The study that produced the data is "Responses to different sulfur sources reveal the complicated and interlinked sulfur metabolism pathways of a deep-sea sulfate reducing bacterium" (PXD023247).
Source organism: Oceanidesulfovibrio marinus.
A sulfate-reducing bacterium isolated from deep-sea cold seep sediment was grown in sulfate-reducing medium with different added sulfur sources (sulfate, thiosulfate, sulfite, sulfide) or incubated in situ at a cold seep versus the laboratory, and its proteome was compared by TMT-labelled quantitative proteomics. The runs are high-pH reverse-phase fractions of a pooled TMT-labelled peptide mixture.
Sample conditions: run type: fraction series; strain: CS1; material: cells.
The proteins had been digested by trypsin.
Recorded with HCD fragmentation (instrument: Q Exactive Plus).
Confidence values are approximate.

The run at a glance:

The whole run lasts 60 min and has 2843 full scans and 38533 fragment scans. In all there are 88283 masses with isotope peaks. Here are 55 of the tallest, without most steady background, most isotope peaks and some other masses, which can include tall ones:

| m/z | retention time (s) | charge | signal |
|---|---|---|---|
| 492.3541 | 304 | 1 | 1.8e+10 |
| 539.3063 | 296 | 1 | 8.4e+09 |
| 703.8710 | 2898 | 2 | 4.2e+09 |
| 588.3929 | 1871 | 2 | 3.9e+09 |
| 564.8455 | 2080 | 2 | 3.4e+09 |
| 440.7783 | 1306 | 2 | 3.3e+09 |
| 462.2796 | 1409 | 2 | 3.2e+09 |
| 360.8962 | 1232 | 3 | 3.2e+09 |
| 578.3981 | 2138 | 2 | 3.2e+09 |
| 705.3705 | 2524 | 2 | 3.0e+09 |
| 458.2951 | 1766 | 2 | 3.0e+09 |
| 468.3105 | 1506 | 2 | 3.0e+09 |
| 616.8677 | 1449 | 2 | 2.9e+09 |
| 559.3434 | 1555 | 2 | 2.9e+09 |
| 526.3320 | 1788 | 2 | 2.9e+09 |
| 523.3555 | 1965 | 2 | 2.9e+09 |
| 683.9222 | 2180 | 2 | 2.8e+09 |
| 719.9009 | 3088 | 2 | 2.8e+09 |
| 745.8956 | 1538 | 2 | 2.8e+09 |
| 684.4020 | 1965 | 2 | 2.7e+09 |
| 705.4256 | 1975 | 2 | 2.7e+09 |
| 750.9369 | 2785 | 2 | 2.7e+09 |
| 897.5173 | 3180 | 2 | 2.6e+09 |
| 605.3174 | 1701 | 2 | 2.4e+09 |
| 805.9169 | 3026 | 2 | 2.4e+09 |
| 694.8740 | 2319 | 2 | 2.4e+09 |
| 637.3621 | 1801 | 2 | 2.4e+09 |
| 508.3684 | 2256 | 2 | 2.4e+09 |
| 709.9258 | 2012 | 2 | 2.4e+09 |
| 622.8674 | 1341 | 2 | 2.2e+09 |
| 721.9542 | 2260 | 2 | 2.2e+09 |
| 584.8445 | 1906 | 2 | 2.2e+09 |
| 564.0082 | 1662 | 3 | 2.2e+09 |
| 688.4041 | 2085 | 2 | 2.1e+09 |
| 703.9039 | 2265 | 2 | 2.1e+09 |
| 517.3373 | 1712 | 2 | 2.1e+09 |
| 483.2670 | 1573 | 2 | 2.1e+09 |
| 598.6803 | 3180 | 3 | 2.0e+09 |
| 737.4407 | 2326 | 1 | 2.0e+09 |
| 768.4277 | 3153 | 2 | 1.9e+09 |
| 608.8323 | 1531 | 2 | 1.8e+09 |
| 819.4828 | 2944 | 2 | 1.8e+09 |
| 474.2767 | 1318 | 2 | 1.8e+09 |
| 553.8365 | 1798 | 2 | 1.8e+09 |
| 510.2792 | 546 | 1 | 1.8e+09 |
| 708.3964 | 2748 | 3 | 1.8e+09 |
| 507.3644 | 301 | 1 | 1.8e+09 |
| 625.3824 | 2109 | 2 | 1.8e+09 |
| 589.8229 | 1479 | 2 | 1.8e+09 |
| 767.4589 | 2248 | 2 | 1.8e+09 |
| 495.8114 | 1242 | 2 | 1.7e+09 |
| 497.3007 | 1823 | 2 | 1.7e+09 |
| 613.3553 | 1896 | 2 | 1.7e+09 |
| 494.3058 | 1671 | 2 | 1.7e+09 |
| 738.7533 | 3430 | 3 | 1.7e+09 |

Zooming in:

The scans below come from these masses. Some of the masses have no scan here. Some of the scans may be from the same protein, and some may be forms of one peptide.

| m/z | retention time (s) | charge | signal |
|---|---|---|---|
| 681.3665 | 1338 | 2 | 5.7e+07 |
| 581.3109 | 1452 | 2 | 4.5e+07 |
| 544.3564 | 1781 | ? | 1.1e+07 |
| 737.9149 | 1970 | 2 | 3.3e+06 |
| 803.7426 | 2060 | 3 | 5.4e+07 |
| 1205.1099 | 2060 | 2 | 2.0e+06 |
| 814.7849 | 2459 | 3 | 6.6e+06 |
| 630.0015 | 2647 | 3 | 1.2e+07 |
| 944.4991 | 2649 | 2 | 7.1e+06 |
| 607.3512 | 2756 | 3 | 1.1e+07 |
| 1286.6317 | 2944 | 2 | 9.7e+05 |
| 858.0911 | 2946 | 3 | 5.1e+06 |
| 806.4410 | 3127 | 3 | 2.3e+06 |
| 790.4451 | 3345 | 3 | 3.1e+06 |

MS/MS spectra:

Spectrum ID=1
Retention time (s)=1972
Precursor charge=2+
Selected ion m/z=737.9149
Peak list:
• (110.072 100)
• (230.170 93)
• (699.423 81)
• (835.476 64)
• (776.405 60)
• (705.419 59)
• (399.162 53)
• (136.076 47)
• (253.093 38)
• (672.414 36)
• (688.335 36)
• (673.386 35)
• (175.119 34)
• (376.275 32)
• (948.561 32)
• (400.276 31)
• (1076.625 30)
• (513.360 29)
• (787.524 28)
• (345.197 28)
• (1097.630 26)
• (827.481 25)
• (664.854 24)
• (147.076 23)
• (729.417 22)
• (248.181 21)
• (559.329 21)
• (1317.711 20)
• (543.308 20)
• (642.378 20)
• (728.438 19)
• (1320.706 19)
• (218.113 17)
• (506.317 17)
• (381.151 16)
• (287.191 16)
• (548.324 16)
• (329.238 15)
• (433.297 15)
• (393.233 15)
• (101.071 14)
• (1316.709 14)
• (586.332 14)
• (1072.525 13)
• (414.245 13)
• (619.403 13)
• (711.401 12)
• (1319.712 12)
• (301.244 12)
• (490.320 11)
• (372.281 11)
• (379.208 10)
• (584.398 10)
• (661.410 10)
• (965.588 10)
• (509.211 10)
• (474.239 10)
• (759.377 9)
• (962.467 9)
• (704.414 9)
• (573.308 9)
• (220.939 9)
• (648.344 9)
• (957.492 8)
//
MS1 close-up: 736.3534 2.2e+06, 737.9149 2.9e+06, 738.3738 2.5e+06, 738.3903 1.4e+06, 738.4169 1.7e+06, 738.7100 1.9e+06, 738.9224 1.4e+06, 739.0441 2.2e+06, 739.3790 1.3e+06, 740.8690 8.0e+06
Leading candidate: [+229.1629]-GILADQPTQFR (confidence 0.99)
Source protein: AraC family transcriptional regulator (DQK91_18670, A0A6P1ZDI3)
Annotation: 175.119 is y1 | 648.344 is y5 | 776.405 is y6 | 962.467 is y8 | 287.191 is b1 | 400.276 is b2 | 513.360 is b3 | 584.398 is b4 | 699.423 is b5 | 827.481 is b6 | 759.377 is y6-NH3 | 372.281 is a2 | 101.071 is immonium Q | 230.170 is cleaved tag
Likely co-fragmented peptide: [+229.1629]-VTELYLQHDGA [z=2] - 147.076 is y2 | 399.162 is y4 | 559.329 is b3 | 672.414 is b4 | 835.476 is b5 | 948.561 is b6 | 1076.625 is b7

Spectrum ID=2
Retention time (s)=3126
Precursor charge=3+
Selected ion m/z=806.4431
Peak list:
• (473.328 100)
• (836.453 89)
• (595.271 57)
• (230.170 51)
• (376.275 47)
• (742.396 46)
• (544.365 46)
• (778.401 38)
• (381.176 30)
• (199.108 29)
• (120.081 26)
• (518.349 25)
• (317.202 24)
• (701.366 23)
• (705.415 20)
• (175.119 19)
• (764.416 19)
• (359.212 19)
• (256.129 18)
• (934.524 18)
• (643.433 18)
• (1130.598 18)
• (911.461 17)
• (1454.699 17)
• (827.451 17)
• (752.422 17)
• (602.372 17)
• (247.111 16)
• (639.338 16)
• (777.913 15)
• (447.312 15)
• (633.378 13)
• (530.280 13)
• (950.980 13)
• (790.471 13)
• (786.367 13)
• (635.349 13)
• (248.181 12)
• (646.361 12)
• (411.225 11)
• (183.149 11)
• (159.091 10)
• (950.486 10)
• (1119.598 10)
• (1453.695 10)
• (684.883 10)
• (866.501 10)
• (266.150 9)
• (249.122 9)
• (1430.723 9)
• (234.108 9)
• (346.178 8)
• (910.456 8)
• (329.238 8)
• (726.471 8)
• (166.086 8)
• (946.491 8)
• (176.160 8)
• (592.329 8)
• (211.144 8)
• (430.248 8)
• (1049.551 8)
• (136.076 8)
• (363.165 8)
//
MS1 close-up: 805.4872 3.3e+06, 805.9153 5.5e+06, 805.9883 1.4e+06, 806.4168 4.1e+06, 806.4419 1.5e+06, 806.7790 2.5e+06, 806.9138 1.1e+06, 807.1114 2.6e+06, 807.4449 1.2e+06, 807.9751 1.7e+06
Leading candidate: [+229.1629]-C[+47.9847]TGYK[+229.1629]PLVDAVMDAAK[+229.1629] (confidence 0.85); alternatively anything else (confidence 0.15)
Source protein: 2Fe-2S iron-sulfur cluster binding domain-containing protein (E8L03_11880, A0ABX6NH41)
Annotation: 376.275 is y1 | 447.312 is y2 | 518.349 is y3 | 633.378 is y4 | 764.416 is y5 | 934.524 is y7 | 1049.551 is y8 | 530.280 is b5^2+ | 635.349 is b7^2+ | 684.883 is b8^2+ | 742.396 is b9^2+ | 777.913 is b10^2+ | 827.451 is b11^2+ | 950.486 is b13^2+ | 1130.598 is y9-H2O | 136.076 is immonium Y | 230.170 is cleaved tag | 950.980 is b13^2+ iso1

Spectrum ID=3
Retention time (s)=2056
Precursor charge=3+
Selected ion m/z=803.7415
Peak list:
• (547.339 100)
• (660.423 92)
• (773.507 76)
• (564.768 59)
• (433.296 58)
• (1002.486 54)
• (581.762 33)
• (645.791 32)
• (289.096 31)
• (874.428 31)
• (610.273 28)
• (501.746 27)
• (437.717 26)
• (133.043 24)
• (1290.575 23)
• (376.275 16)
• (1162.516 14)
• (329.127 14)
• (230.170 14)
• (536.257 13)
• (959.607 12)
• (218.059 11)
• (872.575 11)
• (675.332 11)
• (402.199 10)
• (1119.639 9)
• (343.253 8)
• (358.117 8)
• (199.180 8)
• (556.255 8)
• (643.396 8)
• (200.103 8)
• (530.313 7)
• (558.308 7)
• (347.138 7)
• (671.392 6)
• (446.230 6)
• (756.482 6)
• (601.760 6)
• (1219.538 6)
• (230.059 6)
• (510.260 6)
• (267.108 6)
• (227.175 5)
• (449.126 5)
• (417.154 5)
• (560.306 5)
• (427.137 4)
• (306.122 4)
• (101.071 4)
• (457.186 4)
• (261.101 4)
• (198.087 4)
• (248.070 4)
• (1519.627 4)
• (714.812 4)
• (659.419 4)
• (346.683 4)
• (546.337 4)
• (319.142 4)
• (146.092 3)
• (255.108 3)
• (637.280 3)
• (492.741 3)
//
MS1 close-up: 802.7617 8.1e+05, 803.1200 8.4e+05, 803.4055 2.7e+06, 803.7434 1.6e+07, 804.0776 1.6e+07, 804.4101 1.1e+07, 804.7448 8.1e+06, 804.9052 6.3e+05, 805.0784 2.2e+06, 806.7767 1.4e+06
Leading candidate: [+229.1629]-IGC[+57.0215]DQAQC[+57.0215]GAC[+57.0215]SVIINGK[+229.1629] (confidence 0.99)
Source protein: 2Fe-2S iron-sulfur cluster binding domain-containing protein (E8L03_11880, A0ABX6NH41)
Annotation: 376.275 is y1 | 433.296 is y2 | 547.339 is y3 | 660.423 is y4 | 773.507 is y5 | 872.575 is y6 | 959.607 is y7 | 1119.639 is y8 | 343.253 is b1 | 560.306 is b3 | 675.332 is b4 | 874.428 is b6 | 1002.486 is b7 | 1162.516 is b8 | 1219.538 is b9 | 1290.575 is b10 | 530.313 is y3-NH3 | 643.396 is y4-NH3 | 756.482 is y5-NH3 | 1519.627 is b12-H2O | 199.180 is int. II-CO | 200.103 is int. QA | 218.059 is int. GC[+57.0215] | 227.175 is int. II | 230.059 is int. C[+57.0215]S-H2O | 248.070 is int. C[+57.0215]S | 261.101 is int. QC[+57.0215]-CO | 289.096 is int. QC[+57.0215] | 329.127 is int. C[+57.0215]SV-H2O | 347.138 is int. C[+57.0215]SV | 417.154 is int. AQC[+57.0215]G | 449.126 is int. C[+57.0215]GAC[+57.0215] | 101.071 is immonium Q | 133.043 is immonium C(cam) | 230.170 is cleaved tag

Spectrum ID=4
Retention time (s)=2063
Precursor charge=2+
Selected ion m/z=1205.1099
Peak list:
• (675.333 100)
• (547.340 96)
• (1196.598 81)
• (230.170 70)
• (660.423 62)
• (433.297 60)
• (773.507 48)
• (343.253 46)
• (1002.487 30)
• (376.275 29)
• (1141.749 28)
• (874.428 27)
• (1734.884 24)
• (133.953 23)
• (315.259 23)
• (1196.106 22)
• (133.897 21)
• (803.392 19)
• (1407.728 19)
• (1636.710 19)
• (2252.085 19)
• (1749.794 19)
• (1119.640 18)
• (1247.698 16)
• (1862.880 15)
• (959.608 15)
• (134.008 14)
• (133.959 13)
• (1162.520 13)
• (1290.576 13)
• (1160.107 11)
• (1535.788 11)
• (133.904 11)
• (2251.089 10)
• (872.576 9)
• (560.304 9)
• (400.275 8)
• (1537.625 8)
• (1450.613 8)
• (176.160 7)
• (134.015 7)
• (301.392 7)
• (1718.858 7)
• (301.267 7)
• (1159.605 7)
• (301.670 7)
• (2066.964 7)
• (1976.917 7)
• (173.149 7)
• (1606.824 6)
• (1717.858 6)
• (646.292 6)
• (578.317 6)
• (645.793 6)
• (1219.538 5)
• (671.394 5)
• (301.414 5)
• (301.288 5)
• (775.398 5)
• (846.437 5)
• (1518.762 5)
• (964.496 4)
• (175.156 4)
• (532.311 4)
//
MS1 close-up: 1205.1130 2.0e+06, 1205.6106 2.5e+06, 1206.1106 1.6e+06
Same neutral mass as scan 3, at another charge and at about the same time. Shared peaks include that scan's y1, y2, y3, y4, y5, y6, y7 and y8.
Leading candidate: [+229.1629]-IGC[+57.0215]DQAQC[+57.0215]GAC[+57.0215]SVIINGK[+229.1629] (confidence 0.99)
Source protein: 2Fe-2S iron-sulfur cluster binding domain-containing protein (E8L03_11880, A0ABX6NH41)
Annotation: 376.275 is y1 | 433.297 is y2 | 547.340 is y3 | 660.423 is y4 | 773.507 is y5 | 872.576 is y6 | 959.608 is y7 | 1119.640 is y8 | 1247.698 is y10 | 1407.728 is y11 | 1535.788 is y12 | 1606.824 is y13 | 1734.884 is y14 | 2066.964 is y17 | 343.253 is b1 | 400.275 is b2 | 560.304 is b3 | 675.333 is b4 | 803.392 is b5 | 874.428 is b6 | 1002.487 is b7 | 1162.520 is b8 | 1219.538 is b9 | 1290.576 is b10 | 1450.613 is b11 | 1537.625 is b12 | 1636.710 is b13 | 1749.794 is b14 | 1862.880 is b15 | 1976.917 is b16 | 1518.762 is y12-NH3 | 1717.858 is y14-NH3 | 315.259 is a1 | 532.311 is a3 | 775.398 is a5 | 846.437 is a6 | 1196.106 is precursor-H2O^2+ | 1196.598 is precursor-NH3^2+ | 230.170 is cleaved tag | 1718.858 is y14-NH3 iso1

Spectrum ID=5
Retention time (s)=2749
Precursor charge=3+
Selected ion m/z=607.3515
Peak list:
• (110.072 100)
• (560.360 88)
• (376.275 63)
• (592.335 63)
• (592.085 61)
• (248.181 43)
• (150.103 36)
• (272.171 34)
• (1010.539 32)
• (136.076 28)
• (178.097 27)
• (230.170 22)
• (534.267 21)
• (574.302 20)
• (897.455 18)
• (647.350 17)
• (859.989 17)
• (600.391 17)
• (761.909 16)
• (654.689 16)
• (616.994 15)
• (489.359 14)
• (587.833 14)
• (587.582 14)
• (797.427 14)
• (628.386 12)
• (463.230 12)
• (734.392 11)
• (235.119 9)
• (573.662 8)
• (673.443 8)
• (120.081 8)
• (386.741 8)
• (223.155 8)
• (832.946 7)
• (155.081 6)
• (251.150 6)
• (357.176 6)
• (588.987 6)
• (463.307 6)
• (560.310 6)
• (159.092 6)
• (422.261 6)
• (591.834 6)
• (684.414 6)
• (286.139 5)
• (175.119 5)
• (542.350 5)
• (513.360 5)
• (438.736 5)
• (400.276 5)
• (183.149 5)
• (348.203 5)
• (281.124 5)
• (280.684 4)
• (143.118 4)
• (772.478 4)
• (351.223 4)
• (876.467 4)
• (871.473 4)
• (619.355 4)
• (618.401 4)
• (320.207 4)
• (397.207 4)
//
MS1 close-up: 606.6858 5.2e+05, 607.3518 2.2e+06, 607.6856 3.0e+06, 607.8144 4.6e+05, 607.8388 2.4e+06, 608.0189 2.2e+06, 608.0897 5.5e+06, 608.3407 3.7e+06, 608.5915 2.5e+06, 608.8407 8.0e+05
Leading candidate: [+229.1629]-FVEEYLHIPSK[+229.1629] (confidence 0.90)
Source protein: AraC family transcriptional regulator (DQK91_18670, A0A6P1ZDI3)
Annotation: 376.275 is y1 | 463.307 is y2 | 560.360 is y3 | 280.684 is y3^2+ | 673.443 is y4 | 734.392 is b4 | 897.455 is b5 | 1010.539 is b6 | 574.302 is b7^2+ | 223.155 is y2-H2O^2+ | 542.350 is y3-H2O | 272.171 is y3-NH3^2+ | 251.150 is int. LH | 348.203 is int. HIP | 110.072 is immonium H | 120.081 is immonium F | 136.076 is immonium Y | 230.170 is cleaved tag

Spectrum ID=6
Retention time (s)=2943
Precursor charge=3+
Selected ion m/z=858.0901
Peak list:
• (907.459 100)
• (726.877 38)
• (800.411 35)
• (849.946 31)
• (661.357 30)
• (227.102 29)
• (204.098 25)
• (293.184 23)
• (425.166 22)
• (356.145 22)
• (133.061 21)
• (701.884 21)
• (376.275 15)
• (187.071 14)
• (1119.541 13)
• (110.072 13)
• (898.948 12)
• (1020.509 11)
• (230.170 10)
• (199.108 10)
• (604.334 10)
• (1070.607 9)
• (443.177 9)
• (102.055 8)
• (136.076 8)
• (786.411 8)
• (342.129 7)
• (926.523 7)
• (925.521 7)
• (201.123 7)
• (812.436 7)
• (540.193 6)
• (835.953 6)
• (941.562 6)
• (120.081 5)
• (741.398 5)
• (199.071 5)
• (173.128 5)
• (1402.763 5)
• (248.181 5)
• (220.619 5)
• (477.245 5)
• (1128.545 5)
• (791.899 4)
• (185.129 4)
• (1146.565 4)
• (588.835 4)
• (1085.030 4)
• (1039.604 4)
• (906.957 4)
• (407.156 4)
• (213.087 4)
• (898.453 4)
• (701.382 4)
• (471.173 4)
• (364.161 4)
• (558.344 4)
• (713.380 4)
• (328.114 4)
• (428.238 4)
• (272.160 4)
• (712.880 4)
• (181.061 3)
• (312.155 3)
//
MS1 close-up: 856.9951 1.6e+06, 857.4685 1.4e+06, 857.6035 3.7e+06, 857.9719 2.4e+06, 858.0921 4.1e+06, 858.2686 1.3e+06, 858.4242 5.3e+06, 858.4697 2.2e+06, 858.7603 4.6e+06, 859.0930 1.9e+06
Leading candidate: [+229.1629]-TLNINGVEHNMFVDPEESLAN (confidence 0.99)
Source protein: 2Fe-2S iron-sulfur cluster binding domain-containing protein (E8L03_11880, A0ABX6NH41)
Annotation: 133.061 is y1 | 204.098 is y2 | 558.344 is b3 | 941.562 is b7 | 1070.607 is b8 | 604.334 is b9^2+ | 661.357 is b10^2+ | 726.877 is b11^2+ | 800.411 is b12^2+ | 849.946 is b13^2+ | 907.459 is b14^2+ | 1020.509 is b16^2+ | 1085.030 is b17^2+ | 1128.545 is b18^2+ | 187.071 is y2-NH3 | 791.899 is b12-NH3^2+ | 898.453 is b14-H2O^2+ | 898.948 is b14-NH3^2+ | 1119.541 is b18-H2O^2+ | 173.128 is int. SL-CO | 185.129 is int. LA | 199.108 is int. PE-CO | 201.123 is int. SL | 213.087 is int. DP | 227.102 is int. PE | 272.160 is int. SLA | 312.155 is int. VDP | 342.129 is int. DPE | 356.145 is int. PEE | 443.177 is int. PEES | 471.173 is int. DPEE | 102.055 is immonium E | 110.072 is immonium H | 120.081 is immonium F | 230.170 is cleaved tag

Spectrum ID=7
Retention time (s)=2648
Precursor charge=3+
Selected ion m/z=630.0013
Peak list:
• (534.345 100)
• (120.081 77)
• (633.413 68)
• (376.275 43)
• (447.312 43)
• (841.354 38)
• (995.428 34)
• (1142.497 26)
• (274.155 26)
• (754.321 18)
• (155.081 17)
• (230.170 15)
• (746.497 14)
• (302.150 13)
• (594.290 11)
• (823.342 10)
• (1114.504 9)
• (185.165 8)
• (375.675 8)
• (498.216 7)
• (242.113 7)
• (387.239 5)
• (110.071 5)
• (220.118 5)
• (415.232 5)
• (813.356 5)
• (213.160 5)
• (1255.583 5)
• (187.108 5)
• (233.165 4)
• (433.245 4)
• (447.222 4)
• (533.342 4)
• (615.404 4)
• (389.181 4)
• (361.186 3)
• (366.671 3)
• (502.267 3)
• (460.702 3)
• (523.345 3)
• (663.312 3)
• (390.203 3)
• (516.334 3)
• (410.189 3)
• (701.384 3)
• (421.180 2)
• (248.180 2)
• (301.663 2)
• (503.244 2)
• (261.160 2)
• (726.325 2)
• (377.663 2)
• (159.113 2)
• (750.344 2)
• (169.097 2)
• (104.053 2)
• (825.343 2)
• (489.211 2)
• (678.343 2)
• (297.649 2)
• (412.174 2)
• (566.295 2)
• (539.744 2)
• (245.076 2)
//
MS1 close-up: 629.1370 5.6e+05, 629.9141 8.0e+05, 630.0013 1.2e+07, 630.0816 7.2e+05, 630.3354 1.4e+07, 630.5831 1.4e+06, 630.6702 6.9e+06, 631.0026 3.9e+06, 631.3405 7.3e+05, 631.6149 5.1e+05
Leading candidate: [+229.1629]-C[+57.0215]GFC[+57.0215]SPGFIVSAK[+229.1629] (confidence 0.99)
Source protein: 2Fe-2S iron-sulfur cluster binding domain-containing protein (E8L03_11880, A0ABX6NH41)
Annotation: 376.275 is y1 | 447.312 is y2 | 534.345 is y3 | 633.413 is y4 | 746.497 is y5 | 390.203 is b1 | 447.222 is b2 | 594.290 is b3 | 754.321 is b4 | 841.354 is b5 | 995.428 is b7 | 1142.497 is b8 | 1255.583 is b9 | 516.334 is y3-H2O | 615.404 is y4-H2O | 823.342 is b5-H2O | 566.295 is a3 | 726.325 is a4 | 813.356 is a5 | 1114.504 is a8 | 155.081 is int. PG | 159.113 is int. VS-CO | 169.097 is int. VS-H2O | 185.165 is int. IV-CO | 187.108 is int. VS | 213.160 is int. IV | 233.165 is int. FI-CO | 242.113 is int. SPG | 261.160 is int. FI | 302.150 is int. PGF | 389.181 is int. SPGF | 415.232 is int. PGFI | 120.081 is immonium F | 230.170 is cleaved tag

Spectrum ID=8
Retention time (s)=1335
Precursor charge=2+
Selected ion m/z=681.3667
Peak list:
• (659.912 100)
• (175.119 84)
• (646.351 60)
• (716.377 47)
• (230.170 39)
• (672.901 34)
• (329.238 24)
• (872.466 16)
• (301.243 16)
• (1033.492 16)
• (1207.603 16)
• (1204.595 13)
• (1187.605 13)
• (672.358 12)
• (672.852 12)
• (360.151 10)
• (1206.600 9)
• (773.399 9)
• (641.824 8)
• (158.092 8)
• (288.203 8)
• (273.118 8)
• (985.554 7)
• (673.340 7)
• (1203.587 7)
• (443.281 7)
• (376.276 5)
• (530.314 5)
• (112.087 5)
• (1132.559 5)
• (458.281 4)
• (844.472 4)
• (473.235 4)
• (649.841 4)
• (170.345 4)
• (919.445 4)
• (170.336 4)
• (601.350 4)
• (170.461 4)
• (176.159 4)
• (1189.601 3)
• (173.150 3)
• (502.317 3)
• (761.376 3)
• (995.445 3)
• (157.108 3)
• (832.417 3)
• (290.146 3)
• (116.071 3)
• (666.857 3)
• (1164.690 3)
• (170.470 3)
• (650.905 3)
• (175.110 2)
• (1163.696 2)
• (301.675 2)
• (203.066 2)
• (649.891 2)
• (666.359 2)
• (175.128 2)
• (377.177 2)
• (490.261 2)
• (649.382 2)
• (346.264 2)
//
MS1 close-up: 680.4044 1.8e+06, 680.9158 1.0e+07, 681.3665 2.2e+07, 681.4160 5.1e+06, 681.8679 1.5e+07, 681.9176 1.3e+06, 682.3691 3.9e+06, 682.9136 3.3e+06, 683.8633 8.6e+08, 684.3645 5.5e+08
Leading candidate: [+229.1629]-VNSADGVLSDR (confidence 0.99)
Source protein: AraC family transcriptional regulator (DQK91_18670, A0A6P1ZDI3)
Annotation: 175.119 is y1 | 290.146 is y2 | 377.177 is y3 | 490.261 is y4 | 646.351 is y6 | 761.376 is y7 | 832.417 is y8 | 919.445 is y9 | 1033.492 is y10 | 329.238 is b1 | 443.281 is b2 | 530.314 is b3 | 601.350 is b4 | 716.377 is b5 | 773.399 is b6 | 872.466 is b7 | 985.554 is b8 | 1187.605 is b10 | 157.108 is y1-H2O | 158.092 is y1-NH3 | 273.118 is y2-NH3 | 360.151 is y3-NH3 | 473.235 is y4-NH3 | 301.243 is a1 | 502.317 is a3 | 844.472 is a7 | 672.358 is precursor-H2O^2+ | 672.852 is precursor-NH3^2+ | 203.066 is int. SD | 112.087 is immonium R-NH3 | 230.170 is cleaved tag

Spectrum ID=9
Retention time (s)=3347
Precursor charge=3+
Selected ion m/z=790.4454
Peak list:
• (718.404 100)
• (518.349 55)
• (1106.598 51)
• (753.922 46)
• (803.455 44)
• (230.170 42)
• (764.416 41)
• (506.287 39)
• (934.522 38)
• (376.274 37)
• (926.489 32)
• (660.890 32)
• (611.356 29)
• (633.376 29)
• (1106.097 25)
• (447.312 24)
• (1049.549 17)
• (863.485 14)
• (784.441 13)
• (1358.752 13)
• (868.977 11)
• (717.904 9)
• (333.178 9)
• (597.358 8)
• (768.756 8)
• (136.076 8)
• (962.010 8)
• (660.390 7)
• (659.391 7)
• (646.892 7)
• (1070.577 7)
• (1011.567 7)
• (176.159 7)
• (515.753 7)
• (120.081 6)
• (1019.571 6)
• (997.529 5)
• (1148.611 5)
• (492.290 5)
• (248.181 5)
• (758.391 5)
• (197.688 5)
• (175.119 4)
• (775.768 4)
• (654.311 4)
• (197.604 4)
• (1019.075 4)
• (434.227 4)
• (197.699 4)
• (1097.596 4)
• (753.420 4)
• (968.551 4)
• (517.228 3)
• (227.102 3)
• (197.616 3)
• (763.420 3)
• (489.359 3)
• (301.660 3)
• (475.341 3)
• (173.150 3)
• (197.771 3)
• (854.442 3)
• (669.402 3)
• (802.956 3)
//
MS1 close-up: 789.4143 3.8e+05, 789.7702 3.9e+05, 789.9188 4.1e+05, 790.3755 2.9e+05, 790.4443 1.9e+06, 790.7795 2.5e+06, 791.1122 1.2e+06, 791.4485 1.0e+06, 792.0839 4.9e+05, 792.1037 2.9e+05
Compared with scan 2, the neutral mass is about 47.99 Da lighter. Recurring here: that scan's y1, y2, y3, y4, y5, y7 and y8. Shifted by that mass, divided by the ion's charge: scan 2's b5^2+ to 506.287, b7^2+ to 611.356, b8^2+ to 660.890, b9^2+ to 718.404, b10^2+ to 753.922.
Leading candidate: [+229.1629]-CTGYK[+229.1629]PLVDAVMDAAK[+229.1629] (confidence 0.99)
Source protein: 2Fe-2S iron-sulfur cluster binding domain-containing protein (E8L03_11880, A0ABX6NH41)
Annotation: 376.274 is y1 | 447.312 is y2 | 518.349 is y3 | 633.376 is y4 | 764.416 is y5 | 863.485 is y6 | 934.522 is y7 | 1049.549 is y8 | 1148.611 is y9 | 1358.752 is y11 | 968.551 is y14^2+ | 1019.075 is y15^2+ | 333.178 is b1 | 434.227 is b2 | 654.311 is b4 | 1011.567 is b5 | 506.287 is b5^2+ | 611.356 is b7^2+ | 660.890 is b8^2+ | 718.404 is b9^2+ | 753.922 is b10^2+ | 803.455 is b11^2+ | 868.977 is b12^2+ | 926.489 is b13^2+ | 962.010 is b14^2+ | 997.529 is b15^2+ | 784.441 is precursor-H2O^3+ | 136.076 is immonium Y | 230.170 is cleaved tag | 1019.571 is y15^2+ iso1

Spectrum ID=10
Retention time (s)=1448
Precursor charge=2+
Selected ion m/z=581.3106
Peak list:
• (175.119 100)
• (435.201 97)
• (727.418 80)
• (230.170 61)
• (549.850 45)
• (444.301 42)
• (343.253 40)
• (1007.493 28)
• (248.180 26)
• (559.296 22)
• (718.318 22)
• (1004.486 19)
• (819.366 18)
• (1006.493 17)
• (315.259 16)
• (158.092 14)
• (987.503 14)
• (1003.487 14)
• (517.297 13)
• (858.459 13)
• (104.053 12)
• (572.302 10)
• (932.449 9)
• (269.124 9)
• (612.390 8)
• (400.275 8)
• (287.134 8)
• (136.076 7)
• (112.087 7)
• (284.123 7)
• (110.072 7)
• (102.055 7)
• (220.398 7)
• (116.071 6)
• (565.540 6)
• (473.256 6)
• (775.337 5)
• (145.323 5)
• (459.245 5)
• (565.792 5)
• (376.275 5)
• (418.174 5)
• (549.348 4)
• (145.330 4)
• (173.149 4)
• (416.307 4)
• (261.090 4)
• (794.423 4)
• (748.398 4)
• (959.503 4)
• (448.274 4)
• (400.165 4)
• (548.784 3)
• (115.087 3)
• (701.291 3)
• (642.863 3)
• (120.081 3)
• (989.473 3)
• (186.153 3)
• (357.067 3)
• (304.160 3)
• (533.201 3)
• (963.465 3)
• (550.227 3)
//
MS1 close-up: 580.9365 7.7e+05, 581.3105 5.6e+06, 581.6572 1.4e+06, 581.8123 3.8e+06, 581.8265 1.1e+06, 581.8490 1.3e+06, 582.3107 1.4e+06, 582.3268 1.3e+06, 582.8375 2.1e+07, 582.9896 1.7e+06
Leading candidate: [+229.1629]-LTPADMER (confidence 0.99)
Source protein: AraC family transcriptional regulator (DQK91_18670, A0A6P1ZDI3)
Annotation: 175.119 is y1 | 304.160 is y2 | 435.201 is y3 | 550.227 is y4 | 718.318 is y6 | 819.366 is y7 | 343.253 is b1 | 444.301 is b2 | 612.390 is b4 | 727.418 is b5 | 858.459 is b6 | 987.503 is b7 | 158.092 is y1-NH3 | 287.134 is y2-NH3 | 418.174 is y3-NH3 | 533.201 is y4-NH3 | 701.291 is y6-NH3 | 315.259 is a1 | 416.307 is a2 | 959.503 is a7 | 572.302 is precursor-H2O^2+ | 261.090 is int. ME | 284.123 is int. PAD | 102.055 is immonium E | 104.053 is immonium M | 112.087 is immonium R-NH3 | 230.170 is cleaved tag

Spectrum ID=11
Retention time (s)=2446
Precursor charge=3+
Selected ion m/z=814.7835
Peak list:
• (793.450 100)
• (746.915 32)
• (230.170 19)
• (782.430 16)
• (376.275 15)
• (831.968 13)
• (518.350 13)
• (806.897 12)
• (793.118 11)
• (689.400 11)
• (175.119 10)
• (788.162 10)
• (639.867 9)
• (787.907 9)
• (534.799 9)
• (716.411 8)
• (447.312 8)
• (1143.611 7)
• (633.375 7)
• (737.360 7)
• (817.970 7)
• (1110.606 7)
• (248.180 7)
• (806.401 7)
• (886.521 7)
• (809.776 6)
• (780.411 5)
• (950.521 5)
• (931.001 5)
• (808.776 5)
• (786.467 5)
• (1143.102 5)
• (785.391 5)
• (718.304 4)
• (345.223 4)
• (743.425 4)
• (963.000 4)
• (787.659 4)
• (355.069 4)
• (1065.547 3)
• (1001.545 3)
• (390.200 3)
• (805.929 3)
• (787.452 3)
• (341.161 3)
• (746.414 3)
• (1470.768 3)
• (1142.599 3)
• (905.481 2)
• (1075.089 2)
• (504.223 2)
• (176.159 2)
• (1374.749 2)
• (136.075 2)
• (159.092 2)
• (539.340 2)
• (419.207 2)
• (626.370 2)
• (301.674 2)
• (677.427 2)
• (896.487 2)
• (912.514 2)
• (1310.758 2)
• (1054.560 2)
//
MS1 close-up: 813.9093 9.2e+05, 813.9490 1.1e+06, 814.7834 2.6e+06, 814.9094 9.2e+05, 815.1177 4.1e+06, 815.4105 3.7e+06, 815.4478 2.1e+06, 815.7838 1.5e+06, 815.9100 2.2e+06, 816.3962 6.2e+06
Against scan 9, the neutral mass is about 73.01 Da heavier. The peaks in common include that scan's y1, y2, y3 and y4. Shifted by that mass, divided by the ion's charge: scan 9's b12^2+ to 905.481, b13^2+ to 963.000.
Leading candidate: [+229.1629]-C[+57.0215]TGYK[+229.1629]PLVDAVM[+15.9949]DAAK[+229.1629] (confidence 0.99)
Source protein: 2Fe-2S iron-sulfur cluster binding domain-containing protein (E8L03_11880, A0ABX6NH41)
Annotation: 376.275 is y1 | 447.312 is y2 | 518.350 is y3 | 633.375 is y4 | 780.411 is y5 | 950.521 is y7 | 1065.547 is y8 | 1374.749 is y11 | 390.200 is b1 | 534.799 is b5^2+ | 639.867 is b7^2+ | 689.400 is b8^2+ | 746.915 is b9^2+ | 782.430 is b10^2+ | 831.968 is b11^2+ | 905.481 is b12^2+ | 963.000 is b13^2+ | 716.411 is y5-CH4SO | 886.521 is y7-CH4SO | 1001.545 is y8-CH4SO | 1310.758 is y11-CH4SO | 896.487 is b12-H2O^2+ | 793.450 is precursor-CH4SO^3+ | 808.776 is precursor-H2O^3+ | 136.075 is immonium Y | 230.170 is cleaved tag

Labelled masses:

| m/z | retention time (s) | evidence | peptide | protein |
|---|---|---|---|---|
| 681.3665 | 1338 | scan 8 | [+229.1629]-VNSADGVLSDR | AraC family transcriptional regulator (A0A6P1ZDI3) |
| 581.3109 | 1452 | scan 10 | [+229.1629]-LTPADMER | AraC family transcriptional regulator (A0A6P1ZDI3) |
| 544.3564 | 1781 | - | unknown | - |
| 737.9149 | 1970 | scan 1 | [+229.1629]-GILADQPTQFR | AraC family transcriptional regulator (A0A6P1ZDI3) |
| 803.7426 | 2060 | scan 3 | [+229.1629]-IGC[+57.0215]DQAQC[+57.0215]GAC[+57.0215]SVIINGK[+229.1629] | 2Fe-2S iron-sulfur cluster binding domain-containing protein (A0ABX6NH41) |
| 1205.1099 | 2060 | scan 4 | [+229.1629]-IGC[+57.0215]DQAQC[+57.0215]GAC[+57.0215]SVIINGK[+229.1629] | 2Fe-2S iron-sulfur cluster binding domain-containing protein (A0ABX6NH41) |
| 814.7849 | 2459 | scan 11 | [+229.1629]-C[+57.0215]TGYK[+229.1629]PLVDAVM[+15.9949]DAAK[+229.1629] | 2Fe-2S iron-sulfur cluster binding domain-containing protein (A0ABX6NH41) |
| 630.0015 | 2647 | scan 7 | [+229.1629]-C[+57.0215]GFC[+57.0215]SPGFIVSAK[+229.1629] | 2Fe-2S iron-sulfur cluster binding domain-containing protein (A0ABX6NH41) |
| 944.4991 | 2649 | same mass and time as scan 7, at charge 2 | [+229.1629]-C[+57.0215]GFC[+57.0215]SPGFIVSAK[+229.1629] | 2Fe-2S iron-sulfur cluster binding domain-containing protein (A0ABX6NH41) |
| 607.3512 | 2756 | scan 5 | [+229.1629]-FVEEYLHIPSK[+229.1629] | AraC family transcriptional regulator (A0A6P1ZDI3) |
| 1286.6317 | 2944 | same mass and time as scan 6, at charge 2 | [+229.1629]-TLNINGVEHNMFVDPEESLAN | 2Fe-2S iron-sulfur cluster binding domain-containing protein (A0ABX6NH41) |
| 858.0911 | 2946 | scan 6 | [+229.1629]-TLNINGVEHNMFVDPEESLAN | 2Fe-2S iron-sulfur cluster binding domain-containing protein (A0ABX6NH41) |
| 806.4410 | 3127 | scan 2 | [+229.1629]-C[+47.9847]TGYK[+229.1629]PLVDAVMDAAK[+229.1629] | 2Fe-2S iron-sulfur cluster binding domain-containing protein (A0ABX6NH41) |
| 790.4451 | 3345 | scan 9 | [+229.1629]-CTGYK[+229.1629]PLVDAVMDAAK[+229.1629] | 2Fe-2S iron-sulfur cluster binding domain-containing protein (A0ABX6NH41) |

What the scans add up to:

- Scans 1, 5, 8 and 10: 4 peptides of AraC family transcriptional regulator (DQK91_18670, A0A6P1ZDI3). These scans cover residues 22-32, 128-138, 146-156 and 215-222 of its 327 residues.
- Scans 2, 3, 4, 6, 7, 9 and 11: 4 peptides of 2Fe-2S iron-sulfur cluster binding domain-containing protein (E8L03_11880, A0ABX6NH41). These scans cover residues 5-25, 38-55, 100-112 and 139-154 of its 907 residues.